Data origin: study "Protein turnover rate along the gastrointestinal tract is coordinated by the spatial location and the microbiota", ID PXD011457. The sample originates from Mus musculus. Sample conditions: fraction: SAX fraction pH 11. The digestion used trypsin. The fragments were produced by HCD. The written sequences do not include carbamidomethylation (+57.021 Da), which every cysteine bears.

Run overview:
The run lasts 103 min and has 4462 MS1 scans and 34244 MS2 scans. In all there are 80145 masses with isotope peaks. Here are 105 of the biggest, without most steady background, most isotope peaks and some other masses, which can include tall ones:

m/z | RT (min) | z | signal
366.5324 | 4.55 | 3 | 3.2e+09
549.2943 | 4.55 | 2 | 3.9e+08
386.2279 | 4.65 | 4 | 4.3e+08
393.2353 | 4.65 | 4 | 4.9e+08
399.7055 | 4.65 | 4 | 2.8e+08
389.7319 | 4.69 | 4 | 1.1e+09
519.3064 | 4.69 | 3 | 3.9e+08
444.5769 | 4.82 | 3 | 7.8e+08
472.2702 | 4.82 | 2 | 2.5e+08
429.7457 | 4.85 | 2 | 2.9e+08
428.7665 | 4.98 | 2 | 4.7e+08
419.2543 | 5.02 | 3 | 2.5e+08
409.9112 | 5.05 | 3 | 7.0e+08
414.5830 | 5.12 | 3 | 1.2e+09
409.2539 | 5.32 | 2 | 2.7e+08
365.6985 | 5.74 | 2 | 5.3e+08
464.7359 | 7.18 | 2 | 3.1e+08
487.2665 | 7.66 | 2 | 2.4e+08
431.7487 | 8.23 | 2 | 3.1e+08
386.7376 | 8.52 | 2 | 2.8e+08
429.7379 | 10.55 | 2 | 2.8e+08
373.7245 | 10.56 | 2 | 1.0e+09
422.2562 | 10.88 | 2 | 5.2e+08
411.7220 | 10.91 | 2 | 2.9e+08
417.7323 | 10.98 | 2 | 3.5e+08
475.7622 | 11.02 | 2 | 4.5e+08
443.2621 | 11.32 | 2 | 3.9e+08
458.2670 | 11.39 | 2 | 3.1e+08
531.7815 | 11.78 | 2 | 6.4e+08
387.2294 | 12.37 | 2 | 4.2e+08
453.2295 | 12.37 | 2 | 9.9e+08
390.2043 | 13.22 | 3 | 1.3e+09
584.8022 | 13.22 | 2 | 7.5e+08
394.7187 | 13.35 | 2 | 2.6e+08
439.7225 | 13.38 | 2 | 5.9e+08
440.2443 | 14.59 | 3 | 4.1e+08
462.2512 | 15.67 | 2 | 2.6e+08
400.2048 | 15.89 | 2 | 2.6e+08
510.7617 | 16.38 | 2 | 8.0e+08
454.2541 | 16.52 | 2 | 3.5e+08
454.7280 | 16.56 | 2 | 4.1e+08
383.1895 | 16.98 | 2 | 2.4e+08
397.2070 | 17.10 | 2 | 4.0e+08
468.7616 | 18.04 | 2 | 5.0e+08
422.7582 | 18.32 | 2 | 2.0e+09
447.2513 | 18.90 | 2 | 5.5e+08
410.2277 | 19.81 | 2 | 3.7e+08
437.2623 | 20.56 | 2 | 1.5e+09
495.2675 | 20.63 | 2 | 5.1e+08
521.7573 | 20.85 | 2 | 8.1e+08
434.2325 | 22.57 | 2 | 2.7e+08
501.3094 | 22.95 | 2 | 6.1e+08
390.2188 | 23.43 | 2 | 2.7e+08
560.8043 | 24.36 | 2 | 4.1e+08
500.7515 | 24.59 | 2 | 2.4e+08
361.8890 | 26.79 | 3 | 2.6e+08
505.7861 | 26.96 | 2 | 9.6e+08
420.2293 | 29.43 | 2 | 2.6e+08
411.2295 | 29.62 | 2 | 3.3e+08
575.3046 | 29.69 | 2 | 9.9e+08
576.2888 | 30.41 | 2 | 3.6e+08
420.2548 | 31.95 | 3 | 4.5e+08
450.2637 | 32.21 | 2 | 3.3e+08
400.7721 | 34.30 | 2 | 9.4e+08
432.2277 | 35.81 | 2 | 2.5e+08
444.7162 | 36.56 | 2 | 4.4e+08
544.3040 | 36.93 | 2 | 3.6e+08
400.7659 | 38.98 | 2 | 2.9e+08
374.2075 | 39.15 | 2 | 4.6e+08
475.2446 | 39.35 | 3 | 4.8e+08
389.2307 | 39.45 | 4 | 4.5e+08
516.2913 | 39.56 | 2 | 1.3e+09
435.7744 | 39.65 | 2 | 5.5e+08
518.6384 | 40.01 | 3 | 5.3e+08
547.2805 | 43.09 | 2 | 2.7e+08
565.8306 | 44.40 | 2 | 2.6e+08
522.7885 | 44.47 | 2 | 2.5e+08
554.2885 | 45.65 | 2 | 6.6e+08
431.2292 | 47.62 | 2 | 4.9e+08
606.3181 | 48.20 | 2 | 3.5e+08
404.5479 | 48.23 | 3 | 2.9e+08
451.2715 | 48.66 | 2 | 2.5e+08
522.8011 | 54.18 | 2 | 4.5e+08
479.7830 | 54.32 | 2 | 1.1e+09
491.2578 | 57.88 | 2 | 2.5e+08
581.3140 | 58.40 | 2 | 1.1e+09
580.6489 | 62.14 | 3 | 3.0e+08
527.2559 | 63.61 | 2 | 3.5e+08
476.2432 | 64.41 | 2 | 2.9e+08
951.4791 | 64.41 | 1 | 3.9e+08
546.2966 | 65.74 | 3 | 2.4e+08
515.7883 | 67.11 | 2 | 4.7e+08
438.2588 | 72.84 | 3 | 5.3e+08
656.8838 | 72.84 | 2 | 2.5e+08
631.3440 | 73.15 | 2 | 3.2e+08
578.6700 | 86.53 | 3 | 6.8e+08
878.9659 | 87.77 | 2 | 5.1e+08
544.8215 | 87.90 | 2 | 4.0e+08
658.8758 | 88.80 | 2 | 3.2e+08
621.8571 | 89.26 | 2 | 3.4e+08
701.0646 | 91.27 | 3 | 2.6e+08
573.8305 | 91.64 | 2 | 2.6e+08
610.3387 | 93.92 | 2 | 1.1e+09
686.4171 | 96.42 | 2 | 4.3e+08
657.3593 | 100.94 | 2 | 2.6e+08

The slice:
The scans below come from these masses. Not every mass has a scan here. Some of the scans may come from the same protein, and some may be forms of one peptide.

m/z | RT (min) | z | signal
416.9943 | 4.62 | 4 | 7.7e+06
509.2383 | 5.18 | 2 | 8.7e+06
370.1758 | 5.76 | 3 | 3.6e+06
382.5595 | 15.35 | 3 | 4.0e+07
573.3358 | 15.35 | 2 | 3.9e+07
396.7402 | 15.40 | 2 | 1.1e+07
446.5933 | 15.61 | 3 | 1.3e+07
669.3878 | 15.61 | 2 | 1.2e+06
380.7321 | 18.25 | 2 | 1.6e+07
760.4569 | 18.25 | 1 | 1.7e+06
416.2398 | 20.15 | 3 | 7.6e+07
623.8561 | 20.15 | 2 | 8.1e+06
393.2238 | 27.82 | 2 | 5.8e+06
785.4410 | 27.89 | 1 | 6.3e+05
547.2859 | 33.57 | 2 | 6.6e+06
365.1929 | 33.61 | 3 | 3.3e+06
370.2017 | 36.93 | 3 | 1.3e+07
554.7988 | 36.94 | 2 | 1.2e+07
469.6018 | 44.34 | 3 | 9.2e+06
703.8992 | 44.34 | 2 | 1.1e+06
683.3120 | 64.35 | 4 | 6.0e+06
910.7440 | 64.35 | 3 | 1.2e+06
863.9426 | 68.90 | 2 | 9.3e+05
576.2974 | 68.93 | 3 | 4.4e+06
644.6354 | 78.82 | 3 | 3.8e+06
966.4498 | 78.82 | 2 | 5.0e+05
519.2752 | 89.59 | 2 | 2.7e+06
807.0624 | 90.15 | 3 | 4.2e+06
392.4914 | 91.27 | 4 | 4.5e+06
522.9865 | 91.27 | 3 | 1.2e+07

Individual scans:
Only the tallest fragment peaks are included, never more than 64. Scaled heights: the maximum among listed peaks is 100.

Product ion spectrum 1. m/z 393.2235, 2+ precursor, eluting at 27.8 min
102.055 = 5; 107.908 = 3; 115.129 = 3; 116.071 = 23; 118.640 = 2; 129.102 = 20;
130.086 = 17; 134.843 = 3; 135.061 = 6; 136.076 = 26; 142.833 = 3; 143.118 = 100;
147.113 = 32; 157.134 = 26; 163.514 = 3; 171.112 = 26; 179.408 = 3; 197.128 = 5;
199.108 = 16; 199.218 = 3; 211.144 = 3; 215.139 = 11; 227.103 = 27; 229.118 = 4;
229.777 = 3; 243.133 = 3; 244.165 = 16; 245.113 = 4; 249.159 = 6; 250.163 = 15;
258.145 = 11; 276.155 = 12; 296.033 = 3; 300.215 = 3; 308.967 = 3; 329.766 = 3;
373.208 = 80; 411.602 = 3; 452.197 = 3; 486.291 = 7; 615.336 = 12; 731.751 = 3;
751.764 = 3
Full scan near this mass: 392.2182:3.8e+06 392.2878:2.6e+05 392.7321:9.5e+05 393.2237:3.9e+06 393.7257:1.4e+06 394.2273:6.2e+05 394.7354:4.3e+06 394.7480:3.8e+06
Best candidate: AVEIPEK
Reliability: high, 85%
Alternatives: AVELPEK (very low, 10%)
The sequence fits with Ile and with Leu.
Ion assignments (best match):
imm(E)	102.06
y1-H2O+	129.10
y1-NH3+	130.09
a2+	143.12
y1+	147.11
b2+	171.11
internal PE-CO	199.11
internal IP	211.14
internal EI-CO	215.14
internal PE	227.10
internal VE	229.12
internal EI	243.13
y2-H2O+	258.15
y2+	276.16
y3+	373.21
y4+	486.29
y5+	615.34

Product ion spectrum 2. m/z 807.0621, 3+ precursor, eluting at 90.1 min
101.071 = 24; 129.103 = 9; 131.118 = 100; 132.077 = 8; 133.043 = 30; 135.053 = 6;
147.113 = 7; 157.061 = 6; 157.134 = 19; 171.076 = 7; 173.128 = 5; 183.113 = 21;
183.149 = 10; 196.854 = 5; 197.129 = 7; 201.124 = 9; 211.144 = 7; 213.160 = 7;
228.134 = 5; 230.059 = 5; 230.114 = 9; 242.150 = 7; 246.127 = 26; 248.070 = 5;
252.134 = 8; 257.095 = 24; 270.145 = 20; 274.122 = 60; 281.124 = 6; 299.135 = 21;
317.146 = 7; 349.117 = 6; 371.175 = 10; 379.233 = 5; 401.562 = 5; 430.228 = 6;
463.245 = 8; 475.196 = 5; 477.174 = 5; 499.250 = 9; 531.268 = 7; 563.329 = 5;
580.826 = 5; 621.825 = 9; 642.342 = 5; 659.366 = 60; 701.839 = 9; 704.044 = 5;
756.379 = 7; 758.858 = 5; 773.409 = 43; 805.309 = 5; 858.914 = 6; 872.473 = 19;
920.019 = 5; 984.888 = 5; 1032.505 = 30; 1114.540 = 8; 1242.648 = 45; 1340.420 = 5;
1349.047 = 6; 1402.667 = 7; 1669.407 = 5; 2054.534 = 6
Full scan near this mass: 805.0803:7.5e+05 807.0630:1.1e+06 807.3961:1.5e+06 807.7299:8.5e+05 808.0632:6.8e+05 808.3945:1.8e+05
Best candidate: LCSTQLSLNCPLCVNPVCRK
Reliability: very high, 99%
Alternatives: n/a
Ion assignments:
imm(Q)	101.07
y1-H2O+	129.10
imm(C(cam))	133.04
y1+	147.11
internal LS-CO	173.13
internal LS-H2O	183.11
internal PL-CO	183.15
internal PV	197.13
internal LS	201.12
internal PL	211.14
internal LN	228.13
internal CS-H2O	230.06
internal TQ	230.11
internal QL	242.15
a2+	246.13
internal CS	248.07
b2+	274.12
internal STQ-H2O	299.14
internal STQ	317.15
internal CST	349.12
internal CPL	371.18
internal STQL	430.23
y3+	463.25
internal SLNC	475.20
internal CSTQ	477.17
y10++	621.83
y5-NH3+	642.34
y5+	659.37
y11++	701.84
y6-NH3+	756.38
y12++	758.86
y6+	773.41
y14++	858.91
y7+	872.47
y8+	1032.51
y10+	1242.65
y11+	1402.67

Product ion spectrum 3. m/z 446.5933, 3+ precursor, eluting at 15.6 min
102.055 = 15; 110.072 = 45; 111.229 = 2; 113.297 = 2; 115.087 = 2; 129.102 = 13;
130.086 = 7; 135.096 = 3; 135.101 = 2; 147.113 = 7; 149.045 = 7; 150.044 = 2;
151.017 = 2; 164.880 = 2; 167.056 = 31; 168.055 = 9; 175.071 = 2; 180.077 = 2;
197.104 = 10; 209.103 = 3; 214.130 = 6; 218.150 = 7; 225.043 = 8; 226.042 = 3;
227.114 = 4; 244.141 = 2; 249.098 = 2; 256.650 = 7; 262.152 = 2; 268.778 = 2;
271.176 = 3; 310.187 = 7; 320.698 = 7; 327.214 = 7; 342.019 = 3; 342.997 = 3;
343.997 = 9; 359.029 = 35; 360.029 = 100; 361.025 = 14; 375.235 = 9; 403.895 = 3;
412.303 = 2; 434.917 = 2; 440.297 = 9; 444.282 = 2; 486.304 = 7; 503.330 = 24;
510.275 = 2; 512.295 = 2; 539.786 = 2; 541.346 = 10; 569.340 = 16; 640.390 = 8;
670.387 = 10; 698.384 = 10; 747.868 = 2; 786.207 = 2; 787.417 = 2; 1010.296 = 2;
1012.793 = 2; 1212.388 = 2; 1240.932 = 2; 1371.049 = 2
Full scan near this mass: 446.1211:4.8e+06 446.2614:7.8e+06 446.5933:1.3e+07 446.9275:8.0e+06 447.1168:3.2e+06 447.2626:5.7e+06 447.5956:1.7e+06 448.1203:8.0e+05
Best candidate: GRLLEEHSRIK
Reliability: very high, 99%
Alternatives: n/a
Ion assignments:
imm(E)	102.06
imm(H)	110.07
y1-H2O+	129.10
y1-NH3+	130.09
y1+	147.11
b2-NH3+	197.10
b2+	214.13
b3-NH3+	310.19
y5++	320.70
b3+	327.21
a4+	412.30
b4+	440.30
y4-NH3+	486.30
y4+	503.33
b9++	539.79
a5+	541.35
b5+	569.34
y5+	640.39
a6+	670.39
b6+	698.38

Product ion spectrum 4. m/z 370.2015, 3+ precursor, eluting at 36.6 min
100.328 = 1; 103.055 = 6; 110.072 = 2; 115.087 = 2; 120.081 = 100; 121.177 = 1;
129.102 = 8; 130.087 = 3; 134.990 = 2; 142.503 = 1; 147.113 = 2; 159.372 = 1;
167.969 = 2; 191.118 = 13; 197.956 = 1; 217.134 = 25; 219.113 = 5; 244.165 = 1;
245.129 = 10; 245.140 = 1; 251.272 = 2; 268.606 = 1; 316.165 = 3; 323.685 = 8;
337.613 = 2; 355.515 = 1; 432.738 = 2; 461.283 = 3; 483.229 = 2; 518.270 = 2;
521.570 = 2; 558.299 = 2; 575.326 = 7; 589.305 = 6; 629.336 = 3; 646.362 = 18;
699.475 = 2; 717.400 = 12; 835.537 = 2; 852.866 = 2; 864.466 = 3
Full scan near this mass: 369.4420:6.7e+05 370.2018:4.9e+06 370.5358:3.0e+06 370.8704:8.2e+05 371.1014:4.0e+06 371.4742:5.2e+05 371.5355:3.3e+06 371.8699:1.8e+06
Best candidate: FPFAANSRAK
Reliability: very high, 99%
Alternatives: n/a
Ion assignments:
imm(F)	120.08
y1-H2O+	129.10
y1-NH3+	130.09
y1+	147.11
internal FA-CO	191.12
a2+	217.13
internal FA	219.11
b2+	245.13
internal PFA	316.17
y6++	323.69
y8++	432.74
y4+	461.28
y5-NH3+	558.30
y5+	575.33
y6-NH3+	629.34
y6+	646.36
y7+	717.40
y8+	864.47

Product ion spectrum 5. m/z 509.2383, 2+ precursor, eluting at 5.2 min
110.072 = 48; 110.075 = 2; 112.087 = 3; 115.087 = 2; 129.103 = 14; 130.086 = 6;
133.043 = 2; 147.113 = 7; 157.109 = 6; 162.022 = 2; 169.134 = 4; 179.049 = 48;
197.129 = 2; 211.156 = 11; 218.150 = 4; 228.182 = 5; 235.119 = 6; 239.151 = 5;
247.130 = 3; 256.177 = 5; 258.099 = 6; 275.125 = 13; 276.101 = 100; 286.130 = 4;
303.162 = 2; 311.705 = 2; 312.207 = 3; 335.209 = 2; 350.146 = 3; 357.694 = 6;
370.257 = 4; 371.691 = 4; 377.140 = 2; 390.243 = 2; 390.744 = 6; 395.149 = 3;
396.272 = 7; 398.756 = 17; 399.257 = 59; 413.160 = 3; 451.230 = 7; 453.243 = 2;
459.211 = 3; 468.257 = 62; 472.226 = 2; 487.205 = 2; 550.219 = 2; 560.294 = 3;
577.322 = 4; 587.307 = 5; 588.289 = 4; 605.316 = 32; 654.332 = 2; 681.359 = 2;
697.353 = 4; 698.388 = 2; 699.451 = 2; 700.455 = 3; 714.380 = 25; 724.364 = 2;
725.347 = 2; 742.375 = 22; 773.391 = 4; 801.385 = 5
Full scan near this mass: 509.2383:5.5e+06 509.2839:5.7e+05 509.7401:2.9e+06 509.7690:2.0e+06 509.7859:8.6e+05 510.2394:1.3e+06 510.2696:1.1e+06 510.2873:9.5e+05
Best candidate: RVPDHHPC
Reliability: very high, 99%
Alternatives: n/a
Ion assignments:
imm(H)	110.07
imm(R-NH3)	112.09
imm(C(cam))	133.04
internal VP-CO	169.13
y1+	179.05
internal VP	197.13
a2+	228.18
internal HP	235.12
b2-NH3+	239.15
internal HH-CO	247.13
b2+	256.18
internal HH	275.13
y2+	276.10
b5++	303.16
internal PDH	350.15
b6++	371.69
y3-H2O+	395.15
y3+	413.16
b4-NH3+	451.23
b4+	468.26
internal PDHH	487.21
y4+	550.22
a5+	577.32
b5-H2O+	587.31
b5-NH3+	588.29
b5+	605.32
a6+	714.38
b6-H2O+	724.36
b6-NH3+	725.35
b6+	742.38

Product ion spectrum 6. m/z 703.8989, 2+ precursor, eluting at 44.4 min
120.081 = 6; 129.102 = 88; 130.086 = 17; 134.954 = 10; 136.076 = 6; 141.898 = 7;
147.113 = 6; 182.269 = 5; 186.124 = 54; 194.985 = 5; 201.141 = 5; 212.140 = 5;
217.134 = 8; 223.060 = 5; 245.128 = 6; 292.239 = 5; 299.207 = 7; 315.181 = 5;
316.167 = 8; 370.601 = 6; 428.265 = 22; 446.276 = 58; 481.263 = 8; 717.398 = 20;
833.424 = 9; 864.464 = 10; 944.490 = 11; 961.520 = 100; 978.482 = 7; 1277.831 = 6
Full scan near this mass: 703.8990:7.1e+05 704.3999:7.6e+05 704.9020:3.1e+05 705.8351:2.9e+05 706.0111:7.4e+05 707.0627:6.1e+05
Compared with scan 4, this peptide measures about 298.20 Da heavier. Shared peaks include that scan's y1+, y7+ and y8+.
Best candidate: IGKFPFAANSRAK
Reliability: high, 90%
Alternatives: n/a
Ion assignments:
imm(F)	120.08
y1-H2O+	129.10
y1-NH3+	130.09
y1+	147.11
internal GK	186.12
internal FP-CO	217.13
internal FP	245.13
b3+	299.21
internal PFA	316.17
b4-H2O+	428.27
b4+	446.28
y9++	481.26
y7+	717.40
y8+	864.46
y9-NH3+	944.49
y9+	961.52

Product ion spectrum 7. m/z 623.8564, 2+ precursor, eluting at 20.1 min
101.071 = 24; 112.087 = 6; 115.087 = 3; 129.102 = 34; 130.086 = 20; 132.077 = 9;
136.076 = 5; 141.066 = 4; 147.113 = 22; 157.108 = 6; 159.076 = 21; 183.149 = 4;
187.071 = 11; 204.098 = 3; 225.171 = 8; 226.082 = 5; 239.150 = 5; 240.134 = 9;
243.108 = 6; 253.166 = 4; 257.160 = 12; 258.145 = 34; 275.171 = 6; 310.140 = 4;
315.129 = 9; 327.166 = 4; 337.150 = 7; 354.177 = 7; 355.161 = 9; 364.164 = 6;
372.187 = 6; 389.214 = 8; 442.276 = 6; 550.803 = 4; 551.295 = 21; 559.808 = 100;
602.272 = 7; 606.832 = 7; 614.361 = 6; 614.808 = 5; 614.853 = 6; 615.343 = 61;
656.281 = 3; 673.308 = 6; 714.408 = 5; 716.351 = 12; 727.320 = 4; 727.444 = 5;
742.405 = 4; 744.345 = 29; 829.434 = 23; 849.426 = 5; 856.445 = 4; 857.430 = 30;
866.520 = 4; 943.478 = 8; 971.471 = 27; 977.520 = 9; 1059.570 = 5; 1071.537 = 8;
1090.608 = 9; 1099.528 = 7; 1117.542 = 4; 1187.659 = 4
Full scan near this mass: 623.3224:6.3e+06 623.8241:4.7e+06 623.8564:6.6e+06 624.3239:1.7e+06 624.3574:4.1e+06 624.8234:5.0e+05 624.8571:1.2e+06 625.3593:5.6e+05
Best candidate: RLASSVLRCGK
Reliability: very high, 99%
Alternatives: n/a
Ion assignments:
imm(R-NH3)	112.09
y1-H2O+	129.10
y1-NH3+	130.09
y1+	147.11
b2-NH3+	253.17
y3+	364.16
b8++	442.28
b10++	550.80
b6+	614.36
prec-H2O++	614.85
prec-NH3++	615.34
b7+	727.44
b8-NH3+	866.52
y9+	977.52
y10+	1090.61
Likely co-fragmented peptide: DAQMRAAINQK, charge 2, m/z 623.32; its peaks: b2+ 187.07, y2+ 275.17, b3+ 315.13, y3+ 389.21, b5+ 602.27, b6+ 673.31, b7+ 744.35, b8+ 857.43, b9+ 971.47, y9+ 1059.57, b10+ 1099.53

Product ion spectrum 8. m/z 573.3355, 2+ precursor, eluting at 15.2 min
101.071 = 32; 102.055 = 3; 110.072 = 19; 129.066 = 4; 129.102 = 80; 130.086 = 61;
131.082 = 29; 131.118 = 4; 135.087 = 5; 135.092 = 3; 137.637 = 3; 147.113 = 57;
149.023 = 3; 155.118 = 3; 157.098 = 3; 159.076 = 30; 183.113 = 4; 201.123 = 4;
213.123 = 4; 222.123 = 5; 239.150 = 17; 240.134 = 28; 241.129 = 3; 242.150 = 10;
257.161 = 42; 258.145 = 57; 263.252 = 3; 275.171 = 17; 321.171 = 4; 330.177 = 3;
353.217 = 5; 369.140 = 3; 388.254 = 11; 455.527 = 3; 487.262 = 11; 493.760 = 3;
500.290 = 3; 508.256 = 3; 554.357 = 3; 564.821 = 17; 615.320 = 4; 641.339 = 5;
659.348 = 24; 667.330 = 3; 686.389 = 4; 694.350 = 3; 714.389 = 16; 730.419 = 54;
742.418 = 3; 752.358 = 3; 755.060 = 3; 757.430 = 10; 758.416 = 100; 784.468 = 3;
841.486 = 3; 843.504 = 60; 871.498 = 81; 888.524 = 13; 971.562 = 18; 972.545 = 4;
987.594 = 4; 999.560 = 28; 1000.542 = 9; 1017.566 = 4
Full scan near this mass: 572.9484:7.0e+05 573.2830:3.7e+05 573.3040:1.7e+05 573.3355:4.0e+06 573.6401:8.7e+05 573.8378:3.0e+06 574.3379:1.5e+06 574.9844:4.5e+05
Best candidate: SAATRATVLQK
Reliability: very high, 99%
Alternatives: n/a
Ion assignments:
imm(Q)	101.07
y1-H2O+	129.10
y1-NH3+	130.09
a2+	131.08
y1+	147.11
b2+	159.08
internal TV-H2O	183.11
internal TV	201.12
internal LQ	242.15
y2-H2O+	257.16
y2-NH3+	258.15
y2+	275.17
b7-H2O++	321.17
b7++	330.18
y3+	388.25
b5+	487.26
prec-NH3++	564.82
b7-H2O+	641.34
b7+	659.35
a8+	730.42
b8+	758.42
a9+	843.50
b9+	871.50
a10+	971.56
y9+	987.59
b10+	999.56

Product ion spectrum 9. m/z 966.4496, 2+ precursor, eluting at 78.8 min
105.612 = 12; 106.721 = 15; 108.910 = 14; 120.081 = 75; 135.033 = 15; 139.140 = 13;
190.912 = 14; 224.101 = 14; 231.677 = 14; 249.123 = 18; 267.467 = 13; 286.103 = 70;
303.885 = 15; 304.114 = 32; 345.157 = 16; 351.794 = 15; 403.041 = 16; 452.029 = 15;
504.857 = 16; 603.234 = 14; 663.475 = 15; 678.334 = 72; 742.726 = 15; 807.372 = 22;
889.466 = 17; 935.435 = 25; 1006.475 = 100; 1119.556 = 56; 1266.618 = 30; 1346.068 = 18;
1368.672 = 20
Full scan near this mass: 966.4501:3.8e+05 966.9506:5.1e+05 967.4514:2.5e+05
Best candidate: TSDFNTFLAQEGCTRGK
Reliability: high, 90%
Alternatives: n/a
Ion assignments:
imm(F)	120.08
internal TF	249.12
b3-H2O+	286.10
b3+	304.11
y6+	678.33
y7+	807.37
y8+	935.44
y9+	1006.48
y10+	1119.56
y11+	1266.62

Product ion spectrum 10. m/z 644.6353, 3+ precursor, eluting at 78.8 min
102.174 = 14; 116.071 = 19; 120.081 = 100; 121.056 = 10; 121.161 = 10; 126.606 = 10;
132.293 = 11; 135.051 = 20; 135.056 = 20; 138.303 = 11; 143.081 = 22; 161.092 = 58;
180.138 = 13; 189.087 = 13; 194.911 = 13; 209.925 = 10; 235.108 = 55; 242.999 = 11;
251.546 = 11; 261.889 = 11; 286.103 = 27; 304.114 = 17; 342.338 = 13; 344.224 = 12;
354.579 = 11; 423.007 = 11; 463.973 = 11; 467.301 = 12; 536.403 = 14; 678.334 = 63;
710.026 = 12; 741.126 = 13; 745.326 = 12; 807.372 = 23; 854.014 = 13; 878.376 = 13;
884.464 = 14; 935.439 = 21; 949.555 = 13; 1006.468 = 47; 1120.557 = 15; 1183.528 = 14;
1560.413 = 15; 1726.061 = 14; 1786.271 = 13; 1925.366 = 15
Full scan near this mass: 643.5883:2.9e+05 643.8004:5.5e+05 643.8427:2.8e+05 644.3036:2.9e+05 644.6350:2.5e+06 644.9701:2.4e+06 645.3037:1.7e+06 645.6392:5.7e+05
Same neutral mass as scan 9, at another charge and at about the same time. Recurring here: scan 9's b3+, y6+, y7+, y8+ and y9+.
Best candidate: TSDFNTFLAQEGCTRGK
Reliability: high, 90%
Alternatives: n/a
Ion assignments:
imm(F)	120.08
a2+	161.09
b2+	189.09
b3-H2O+	286.10
b3+	304.11
y6+	678.33
y7+	807.37
y8+	935.44
y9+	1006.47

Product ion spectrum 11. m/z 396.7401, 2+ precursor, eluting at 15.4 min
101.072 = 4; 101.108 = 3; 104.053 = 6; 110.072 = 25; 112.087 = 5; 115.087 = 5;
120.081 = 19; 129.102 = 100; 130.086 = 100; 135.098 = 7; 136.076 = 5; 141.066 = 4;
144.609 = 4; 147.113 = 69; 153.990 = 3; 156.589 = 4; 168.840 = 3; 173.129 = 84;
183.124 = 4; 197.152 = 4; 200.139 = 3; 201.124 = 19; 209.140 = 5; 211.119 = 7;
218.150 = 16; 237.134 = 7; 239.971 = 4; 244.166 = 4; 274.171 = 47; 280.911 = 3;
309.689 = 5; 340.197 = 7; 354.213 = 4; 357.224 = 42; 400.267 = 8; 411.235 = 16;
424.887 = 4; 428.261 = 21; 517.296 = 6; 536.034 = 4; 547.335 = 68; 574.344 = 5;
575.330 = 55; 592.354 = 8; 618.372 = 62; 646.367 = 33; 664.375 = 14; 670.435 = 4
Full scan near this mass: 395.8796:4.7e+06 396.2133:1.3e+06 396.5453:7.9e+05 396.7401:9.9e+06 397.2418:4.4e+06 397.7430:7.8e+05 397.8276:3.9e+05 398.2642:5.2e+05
Best candidate: SIRAFAK
Reliability: high, 95%
Alternatives: n/a
Ion assignments:
imm(K)	101.11
imm(R-NH3)	112.09
imm(F)	120.08
y1-H2O+	129.10
y1-NH3+	130.09
y1+	147.11
a2+	173.13
y2-H2O+	200.14
b2+	201.12
y2+	218.15
b3-NH3+	340.20
b3+	357.22
a4+	400.27
b4-NH3+	411.24
b4+	428.26
a5+	547.34
b5+	575.33
y5+	592.35
a6+	618.37
b6+	646.37

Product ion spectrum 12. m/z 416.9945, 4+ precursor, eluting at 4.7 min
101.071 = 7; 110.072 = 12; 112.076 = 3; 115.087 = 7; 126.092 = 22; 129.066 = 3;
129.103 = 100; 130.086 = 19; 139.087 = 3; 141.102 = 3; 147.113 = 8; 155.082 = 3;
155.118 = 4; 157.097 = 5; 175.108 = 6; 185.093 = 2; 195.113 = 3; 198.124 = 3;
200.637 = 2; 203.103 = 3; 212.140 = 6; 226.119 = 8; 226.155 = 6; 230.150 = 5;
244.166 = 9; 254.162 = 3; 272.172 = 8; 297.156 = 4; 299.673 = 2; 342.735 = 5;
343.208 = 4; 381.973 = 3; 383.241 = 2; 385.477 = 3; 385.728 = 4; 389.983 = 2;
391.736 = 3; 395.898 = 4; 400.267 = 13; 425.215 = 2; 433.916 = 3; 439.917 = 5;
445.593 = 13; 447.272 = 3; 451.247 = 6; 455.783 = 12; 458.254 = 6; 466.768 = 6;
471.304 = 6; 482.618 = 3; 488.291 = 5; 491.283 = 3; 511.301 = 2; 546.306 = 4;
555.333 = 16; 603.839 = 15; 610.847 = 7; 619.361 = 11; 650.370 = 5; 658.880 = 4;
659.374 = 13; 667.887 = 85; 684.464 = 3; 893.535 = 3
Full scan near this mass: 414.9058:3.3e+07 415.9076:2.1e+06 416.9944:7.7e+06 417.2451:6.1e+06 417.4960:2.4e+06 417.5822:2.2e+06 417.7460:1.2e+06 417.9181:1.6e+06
Best candidate: TTKPQAQPERRKPK
Reliability: very high, 99%
Alternatives: n/a
Ion assignments:
imm(Q)	101.07
y1-H2O+	129.10
y1-NH3+	130.09
y1+	147.11
b3-H2O++	157.10
a2+	175.11
b2-H2O+	185.09
internal PQ-CO	198.12
b2+	203.10
internal TK-H2O	212.14
internal PQ	226.12
y2-H2O+	226.16
internal TK	230.15
y2+	244.17
internal PQA	297.16
y5++	342.74
y13++++	391.74
internal PQAQ	425.22
y11+++	445.59
y7-NH3++	447.27
y7++	455.78
y12+++	488.29
y8-NH3++	511.30
y9++	555.33
y10-NH3++	610.85
y10++	619.36
y11-H2O++	658.88
y11-NH3++	659.37
y11++	667.89
y5+	684.46
y7-NH3+	893.54

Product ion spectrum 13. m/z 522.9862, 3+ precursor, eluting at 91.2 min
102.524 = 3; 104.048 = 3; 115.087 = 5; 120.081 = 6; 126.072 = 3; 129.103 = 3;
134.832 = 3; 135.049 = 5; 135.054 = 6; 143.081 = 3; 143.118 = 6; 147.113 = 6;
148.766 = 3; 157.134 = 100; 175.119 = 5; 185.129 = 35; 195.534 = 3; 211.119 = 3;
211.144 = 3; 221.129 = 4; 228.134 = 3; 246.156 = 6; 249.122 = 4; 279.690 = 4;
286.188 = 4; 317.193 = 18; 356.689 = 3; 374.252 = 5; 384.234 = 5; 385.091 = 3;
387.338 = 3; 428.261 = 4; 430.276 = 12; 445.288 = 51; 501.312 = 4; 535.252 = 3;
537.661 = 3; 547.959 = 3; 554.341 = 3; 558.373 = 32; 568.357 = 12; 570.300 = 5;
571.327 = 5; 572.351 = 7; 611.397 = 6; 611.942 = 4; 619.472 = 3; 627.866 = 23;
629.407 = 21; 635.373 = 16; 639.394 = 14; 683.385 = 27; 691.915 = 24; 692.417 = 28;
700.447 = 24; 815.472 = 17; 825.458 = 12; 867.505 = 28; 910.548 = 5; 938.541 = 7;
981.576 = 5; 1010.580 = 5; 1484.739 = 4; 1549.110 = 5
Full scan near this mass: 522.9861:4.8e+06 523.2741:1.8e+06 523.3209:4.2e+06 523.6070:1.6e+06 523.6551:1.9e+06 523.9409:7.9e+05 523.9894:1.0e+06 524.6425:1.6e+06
Best candidate: ALLNRAIDAALAARK
Reliability: very high, 99%
Alternatives: n/a
Ion assignments:
internal AA-CO	115.09
y1-H2O+	129.10
internal AA	143.08
y1+	147.11
a2+	157.13
b2+	185.13
internal LN	228.13
y5++	279.69
y2-NH3+	286.19
y3+	374.25
internal LNR	384.23
y4-NH3+	428.26
y4+	445.29
y5+	558.37
b5+	568.36
a6+	611.40
y6+	629.41
y12++	635.37
b6+	639.39
y13++	691.92
y13++ isotope	692.42
y7+	700.45
y8+	815.47
b8+	867.51
y9-H2O+	910.55
b9+	938.54
y10-H2O+	981.58

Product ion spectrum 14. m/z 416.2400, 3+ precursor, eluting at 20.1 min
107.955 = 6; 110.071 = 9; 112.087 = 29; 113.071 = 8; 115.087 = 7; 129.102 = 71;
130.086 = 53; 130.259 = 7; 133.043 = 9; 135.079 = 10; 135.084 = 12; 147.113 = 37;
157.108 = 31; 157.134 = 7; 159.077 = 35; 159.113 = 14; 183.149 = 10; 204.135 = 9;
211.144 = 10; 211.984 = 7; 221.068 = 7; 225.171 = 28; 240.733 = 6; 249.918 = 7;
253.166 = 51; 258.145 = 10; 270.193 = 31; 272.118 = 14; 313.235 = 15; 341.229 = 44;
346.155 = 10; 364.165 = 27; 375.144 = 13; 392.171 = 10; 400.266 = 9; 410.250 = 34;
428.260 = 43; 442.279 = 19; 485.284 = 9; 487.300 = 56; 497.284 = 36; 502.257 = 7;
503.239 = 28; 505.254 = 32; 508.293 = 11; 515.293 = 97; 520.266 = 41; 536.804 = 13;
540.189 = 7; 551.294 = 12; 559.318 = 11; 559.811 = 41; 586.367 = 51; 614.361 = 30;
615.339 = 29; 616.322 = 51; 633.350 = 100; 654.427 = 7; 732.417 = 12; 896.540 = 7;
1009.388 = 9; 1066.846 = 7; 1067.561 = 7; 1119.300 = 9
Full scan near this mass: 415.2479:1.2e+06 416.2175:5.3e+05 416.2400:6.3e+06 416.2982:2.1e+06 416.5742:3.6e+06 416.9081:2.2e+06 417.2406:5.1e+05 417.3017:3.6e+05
The same neutral mass as scan 7, at another charge and at about the same time. Recurring here: scan 7's b6+, b8++, y1+ and y3+.
Best candidate: RLASSVLRCGK
Reliability: very high, 99%
Alternatives: n/a
Ion assignments:
imm(R-NH3)	112.09
y1-H2O+	129.10
y1-NH3+	130.09
imm(C(cam))	133.04
y1+	147.11
internal AS	159.08
y2+	204.14
b2-NH3+	253.17
b2+	270.19
a3+	313.24
b3+	341.23
y3-H2O+	346.16
y3+	364.17
a4+	400.27
b4-H2O+	410.25
b4+	428.26
b8++	442.28
a5+	487.30
b5-H2O+	497.28
y4-H2O+	502.26
y4-NH3+	503.24
b5+	515.29
y4+	520.27
y10-H2O++	536.80
a6+	586.37
b6+	614.36
y5-NH3+	616.32
y5+	633.35
y6+	732.42

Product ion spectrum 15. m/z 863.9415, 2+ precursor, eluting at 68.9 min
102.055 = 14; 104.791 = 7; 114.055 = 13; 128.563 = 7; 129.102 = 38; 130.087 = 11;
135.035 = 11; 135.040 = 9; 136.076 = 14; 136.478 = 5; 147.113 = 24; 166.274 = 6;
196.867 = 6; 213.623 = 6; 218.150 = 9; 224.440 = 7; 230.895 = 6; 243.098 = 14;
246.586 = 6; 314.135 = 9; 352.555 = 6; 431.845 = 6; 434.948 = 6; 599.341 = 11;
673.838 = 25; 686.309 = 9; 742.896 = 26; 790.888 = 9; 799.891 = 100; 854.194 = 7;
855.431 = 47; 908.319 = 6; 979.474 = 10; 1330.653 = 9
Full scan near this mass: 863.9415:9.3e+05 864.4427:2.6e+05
Best candidate: (ac)-AEASERLYRVEYAK
Reliability: very high, 99%
Alternatives: n/a
Ion assignments:
imm(E)	102.06
b1+	114.06
y1-H2O+	129.10
y1-NH3+	130.09
imm(Y)	136.08
y1+	147.11
y2+	218.15
b2+	243.10
b3+	314.14
y9++	599.34
b11++	673.84
b6+	686.31
y12++	742.90
b13++	790.89
prec-NH3++	855.43

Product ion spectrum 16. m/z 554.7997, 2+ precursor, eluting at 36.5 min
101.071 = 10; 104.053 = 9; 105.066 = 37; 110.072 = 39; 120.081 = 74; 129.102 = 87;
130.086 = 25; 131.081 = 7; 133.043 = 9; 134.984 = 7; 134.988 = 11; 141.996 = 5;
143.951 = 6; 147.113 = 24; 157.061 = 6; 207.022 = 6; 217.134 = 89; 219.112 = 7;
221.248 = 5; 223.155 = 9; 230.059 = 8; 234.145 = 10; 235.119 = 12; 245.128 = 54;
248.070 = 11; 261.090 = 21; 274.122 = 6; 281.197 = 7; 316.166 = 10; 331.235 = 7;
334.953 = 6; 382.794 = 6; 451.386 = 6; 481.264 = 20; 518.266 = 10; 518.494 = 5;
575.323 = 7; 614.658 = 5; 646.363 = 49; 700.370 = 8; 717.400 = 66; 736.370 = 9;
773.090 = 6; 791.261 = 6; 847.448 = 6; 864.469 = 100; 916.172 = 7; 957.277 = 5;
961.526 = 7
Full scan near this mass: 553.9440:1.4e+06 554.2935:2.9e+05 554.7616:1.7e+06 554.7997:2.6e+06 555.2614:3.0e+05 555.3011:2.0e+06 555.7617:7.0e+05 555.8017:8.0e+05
Same neutral mass as scan 4, in a different charge state and at about the same time. Shared peaks include scan 4's b2+, y1+, y5+, y6+, y7+ and y8+.
Best candidate: FPFAANSRAK
Reliability: very high, 99%
Alternatives: n/a
Ion assignments:
imm(F)	120.08
y1-H2O+	129.10
y1-NH3+	130.09
y1+	147.11
a2+	217.13
internal FA	219.11
b2+	245.13
internal PFA	316.17
y9++	481.26
y5+	575.32
y6+	646.36
y7-NH3+	700.37
y7+	717.40
y8-NH3+	847.45
y8+	864.47
y9+	961.53

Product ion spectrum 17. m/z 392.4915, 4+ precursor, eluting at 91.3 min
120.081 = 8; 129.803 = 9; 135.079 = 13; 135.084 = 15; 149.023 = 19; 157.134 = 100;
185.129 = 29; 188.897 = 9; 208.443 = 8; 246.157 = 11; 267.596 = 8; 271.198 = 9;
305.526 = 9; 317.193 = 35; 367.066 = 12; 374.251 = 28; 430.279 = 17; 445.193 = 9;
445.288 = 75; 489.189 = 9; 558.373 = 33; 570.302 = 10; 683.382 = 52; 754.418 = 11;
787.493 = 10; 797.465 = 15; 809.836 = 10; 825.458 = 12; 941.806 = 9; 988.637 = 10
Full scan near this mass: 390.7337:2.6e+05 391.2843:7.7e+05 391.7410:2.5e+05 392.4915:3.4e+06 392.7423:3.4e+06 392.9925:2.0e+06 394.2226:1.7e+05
The same neutral mass as scan 13, at another charge and at about the same time. The peaks in common include scan 13's b2+, y3+, y4+ and y5+.
Best candidate: ALLNRAIDAALAARK
Reliability: high, 90%
Alternatives: n/a
Ion assignments:
a2+	157.13
b2+	185.13
y3+	374.25
y4+	445.29
y5+	558.37
y8-H2O+	797.47

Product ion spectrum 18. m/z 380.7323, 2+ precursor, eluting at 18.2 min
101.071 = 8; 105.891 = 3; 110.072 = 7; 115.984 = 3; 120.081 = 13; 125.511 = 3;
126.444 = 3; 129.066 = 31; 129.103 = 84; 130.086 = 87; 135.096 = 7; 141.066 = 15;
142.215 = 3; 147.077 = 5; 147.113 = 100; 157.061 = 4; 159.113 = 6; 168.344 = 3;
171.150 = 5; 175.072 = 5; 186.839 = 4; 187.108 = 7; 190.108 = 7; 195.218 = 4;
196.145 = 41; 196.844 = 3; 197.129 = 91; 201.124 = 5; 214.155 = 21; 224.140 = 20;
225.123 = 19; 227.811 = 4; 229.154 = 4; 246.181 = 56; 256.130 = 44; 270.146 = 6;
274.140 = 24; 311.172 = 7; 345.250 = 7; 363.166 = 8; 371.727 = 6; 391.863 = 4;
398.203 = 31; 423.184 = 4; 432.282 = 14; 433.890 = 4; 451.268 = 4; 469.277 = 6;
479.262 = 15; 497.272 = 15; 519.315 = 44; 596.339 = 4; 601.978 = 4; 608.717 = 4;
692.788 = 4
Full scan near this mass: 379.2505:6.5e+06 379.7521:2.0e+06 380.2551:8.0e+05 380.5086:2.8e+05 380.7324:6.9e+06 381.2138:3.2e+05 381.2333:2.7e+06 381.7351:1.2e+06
Best candidate: QLSSVVK
Reliability: very high, 99%
Alternatives: n/a
Ion assignments:
a1+	101.07
y1-H2O+	129.10
y1-NH3+	130.09
internal SS-CO	147.08
y1+	147.11
internal SS-H2O	157.06
internal SV-CO	159.11
internal SS	175.07
internal SV	187.11
internal LS	201.12
a2+	214.16
b2-H2O+	224.14
b2-NH3+	225.12
y2-NH3+	229.15
y2+	246.18
internal SSV-H2O	256.13
internal SSV	274.14
b3-H2O+	311.17
y3+	345.25
prec-H2O++	371.73
b4-H2O+	398.20
y4+	432.28
b5-H2O+	497.27
y5+	519.32
b6-H2O+	596.34

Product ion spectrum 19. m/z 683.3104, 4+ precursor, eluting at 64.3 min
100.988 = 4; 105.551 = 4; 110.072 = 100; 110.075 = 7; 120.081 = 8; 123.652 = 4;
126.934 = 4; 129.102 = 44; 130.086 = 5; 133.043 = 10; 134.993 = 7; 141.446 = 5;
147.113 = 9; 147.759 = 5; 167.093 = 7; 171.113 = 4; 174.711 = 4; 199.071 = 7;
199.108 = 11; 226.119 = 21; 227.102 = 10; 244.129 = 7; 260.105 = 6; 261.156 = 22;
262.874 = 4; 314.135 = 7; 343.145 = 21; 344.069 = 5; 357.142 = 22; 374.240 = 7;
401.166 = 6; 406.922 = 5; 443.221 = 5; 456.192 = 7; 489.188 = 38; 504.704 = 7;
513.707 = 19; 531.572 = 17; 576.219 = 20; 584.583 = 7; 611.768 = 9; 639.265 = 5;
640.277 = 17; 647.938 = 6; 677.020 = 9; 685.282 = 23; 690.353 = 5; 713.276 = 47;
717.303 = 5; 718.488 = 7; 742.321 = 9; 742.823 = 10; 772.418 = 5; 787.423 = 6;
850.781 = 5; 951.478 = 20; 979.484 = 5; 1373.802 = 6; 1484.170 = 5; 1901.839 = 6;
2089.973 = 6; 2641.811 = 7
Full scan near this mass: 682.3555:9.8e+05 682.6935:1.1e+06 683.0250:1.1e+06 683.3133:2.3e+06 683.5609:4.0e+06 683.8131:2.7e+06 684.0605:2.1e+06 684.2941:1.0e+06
Best candidate: RCGDSHPESPVGFGHMSTTGCVLNK
Reliability: very high, 99%
Alternatives: n/a
Ion assignments:
imm(H)	110.07
imm(F)	120.08
y1-H2O+	129.10
y1-NH3+	130.09
imm(C(cam))	133.04
y1+	147.11
internal PE-CO	199.11
internal PE	227.10
y2-NH3+	244.13
internal CV	260.11
y2+	261.16
internal PES	314.14
b6++	357.14
y3+	374.24
b4+	489.19
b9-H2O++	504.70
b9++	513.71
b5+	576.22
b16+++	584.58
b11++	611.77
b12++	640.28
a6+	685.28
y6+	690.35
b6+	713.28
b14++	742.32
b14++ isotope	742.82
y9+	979.48

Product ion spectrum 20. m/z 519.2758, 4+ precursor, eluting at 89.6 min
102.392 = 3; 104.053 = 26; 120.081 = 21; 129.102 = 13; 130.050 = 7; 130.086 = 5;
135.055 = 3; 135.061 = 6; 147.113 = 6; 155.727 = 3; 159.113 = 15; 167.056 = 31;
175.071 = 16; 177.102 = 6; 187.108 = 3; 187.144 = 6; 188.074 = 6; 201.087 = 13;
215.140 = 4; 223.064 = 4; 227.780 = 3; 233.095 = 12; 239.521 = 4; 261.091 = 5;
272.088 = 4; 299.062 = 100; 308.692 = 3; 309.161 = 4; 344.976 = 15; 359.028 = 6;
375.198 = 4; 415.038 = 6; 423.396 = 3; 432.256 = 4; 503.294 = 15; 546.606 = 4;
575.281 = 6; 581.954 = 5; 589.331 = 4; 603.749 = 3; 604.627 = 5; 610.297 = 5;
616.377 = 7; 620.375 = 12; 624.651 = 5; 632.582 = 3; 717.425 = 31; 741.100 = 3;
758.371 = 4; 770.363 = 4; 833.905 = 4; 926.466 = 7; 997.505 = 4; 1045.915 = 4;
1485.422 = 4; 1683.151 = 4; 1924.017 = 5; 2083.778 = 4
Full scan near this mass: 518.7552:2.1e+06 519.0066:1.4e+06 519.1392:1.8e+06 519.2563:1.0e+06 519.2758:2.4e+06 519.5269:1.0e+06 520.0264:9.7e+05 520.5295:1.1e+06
Best candidate: MEVDRQNLAEAVTLAERK at M+1
Reliability: high, 90%
Alternatives: n/a
Ion assignments:
imm(M)	104.05
y1-H2O+	129.10
y1-NH3+	130.09
y1+	147.11
a2+	233.10
b2+	261.09
y5++	308.69
y3+	432.26
y4+	503.29
y5+	616.38
y6+	717.43
y17-H2O+	1924.02

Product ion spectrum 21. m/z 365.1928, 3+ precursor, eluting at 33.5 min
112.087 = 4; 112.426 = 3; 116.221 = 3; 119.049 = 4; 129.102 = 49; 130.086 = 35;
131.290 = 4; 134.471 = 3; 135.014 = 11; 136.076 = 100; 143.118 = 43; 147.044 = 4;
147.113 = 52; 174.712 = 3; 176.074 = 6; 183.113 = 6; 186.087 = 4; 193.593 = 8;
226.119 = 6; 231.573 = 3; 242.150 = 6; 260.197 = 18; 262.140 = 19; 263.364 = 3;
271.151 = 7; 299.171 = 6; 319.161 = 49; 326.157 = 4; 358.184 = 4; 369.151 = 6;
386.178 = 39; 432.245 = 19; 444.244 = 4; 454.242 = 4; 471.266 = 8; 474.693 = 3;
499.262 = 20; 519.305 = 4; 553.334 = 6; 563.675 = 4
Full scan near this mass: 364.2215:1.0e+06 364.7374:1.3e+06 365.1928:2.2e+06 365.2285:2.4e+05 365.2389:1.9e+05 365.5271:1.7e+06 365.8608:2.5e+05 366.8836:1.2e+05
Best candidate: DNRLYLGDK
Reliability: very high, 99%
Alternatives: n/a
Ion assignments:
imm(R-NH3)	112.09
y1-H2O+	129.10
y1-NH3+	130.09
imm(Y)	136.08
y1+	147.11
b3++	193.59
y2+	262.14
internal NR	271.15
y3+	319.16
a3+	358.18
b3-NH3+	369.15
b3+	386.18
y4+	432.25
a4+	471.27
b4+	499.26

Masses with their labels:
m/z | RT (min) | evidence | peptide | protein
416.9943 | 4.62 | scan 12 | TTKPQAQPERRKPK | Fech
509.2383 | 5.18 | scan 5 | RVPDHHPC | Cct2
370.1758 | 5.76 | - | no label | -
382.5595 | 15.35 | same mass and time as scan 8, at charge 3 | SAATRATVLQK | Rpn2
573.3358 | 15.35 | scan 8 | SAATRATVLQK | Rpn2
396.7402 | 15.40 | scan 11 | SIRAFAK | Rdh11
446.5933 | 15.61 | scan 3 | GRLLEEHSRIK | Aldh4a1
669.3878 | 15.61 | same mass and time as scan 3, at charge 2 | GRLLEEHSRIK | Aldh4a1
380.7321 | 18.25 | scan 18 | QLSSVVK | Abhd11
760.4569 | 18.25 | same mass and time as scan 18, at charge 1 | QLSSVVK | Abhd11
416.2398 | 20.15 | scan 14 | RLASSVLRCGK | Rpl19
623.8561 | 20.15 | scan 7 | RLASSVLRCGK | Rpl19
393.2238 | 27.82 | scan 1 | AVEIPEK | Abhd11 (or a close relative)
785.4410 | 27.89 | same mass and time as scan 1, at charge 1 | AVEIPEK | Abhd11 (or a close relative)
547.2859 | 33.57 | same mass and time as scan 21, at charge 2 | DNRLYLGDK | Copb2
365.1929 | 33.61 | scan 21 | DNRLYLGDK | Copb2
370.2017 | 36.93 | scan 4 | FPFAANSRAK | Dld
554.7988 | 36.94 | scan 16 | FPFAANSRAK | Dld
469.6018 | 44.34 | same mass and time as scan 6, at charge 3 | IGKFPFAANSRAK | Dld
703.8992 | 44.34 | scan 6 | IGKFPFAANSRAK | Dld
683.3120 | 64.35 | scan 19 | RCGDSHPESPVGFGHMSTTGCVLNK | Cept1
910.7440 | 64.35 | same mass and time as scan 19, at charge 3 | RCGDSHPESPVGFGHMSTTGCVLNK | Cept1
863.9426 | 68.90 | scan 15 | (ac)-AEASERLYRVEYAK | Parp1
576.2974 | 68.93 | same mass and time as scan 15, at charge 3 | (ac)-AEASERLYRVEYAK | Parp1
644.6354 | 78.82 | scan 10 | TSDFNTFLAQEGCTRGK | Chordc1
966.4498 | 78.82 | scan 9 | TSDFNTFLAQEGCTRGK | Chordc1
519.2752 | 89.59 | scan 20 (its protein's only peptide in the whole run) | MEVDRQNLAEAVTLAERK at M+1 | Golga5 (rests on one peptide)
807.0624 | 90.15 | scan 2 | LCSTQLSLNCPLCVNPVCRK | Fech
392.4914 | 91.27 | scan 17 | ALLNRAIDAALAARK | Aldh4a1
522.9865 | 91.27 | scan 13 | ALLNRAIDAALAARK | Aldh4a1

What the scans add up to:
- Scans 1 and 18: 2 peptides of sn-1-specific diacylglycerol lipase ABHD11 (Abhd11, Q8K4F5). These scans cover residues 178-184 and 197-203 of its 307 residues. 1 of the peptides could also come from a close relative.
- Scans 2 and 12: 2 peptides of Ferrochelatase, mitochondrial (Fech, P22315). These scans cover residues 54-67 and 393-412 of its 422 residues.
- Scans 3, 13 and 17: 2 peptides of Delta-1-pyrroline-5-carboxylate dehydrogenase, mitochondrial (Aldh4a1, Q8CHT0). These scans cover residues 99-113 and 365-375 of its 562 residues.
- Scans 4, 6 and 16: 2 peptides of Dihydrolipoyl dehydrogenase, mitochondrial (Dld, O08749). These scans cover residues 418-430 of its 509 residues.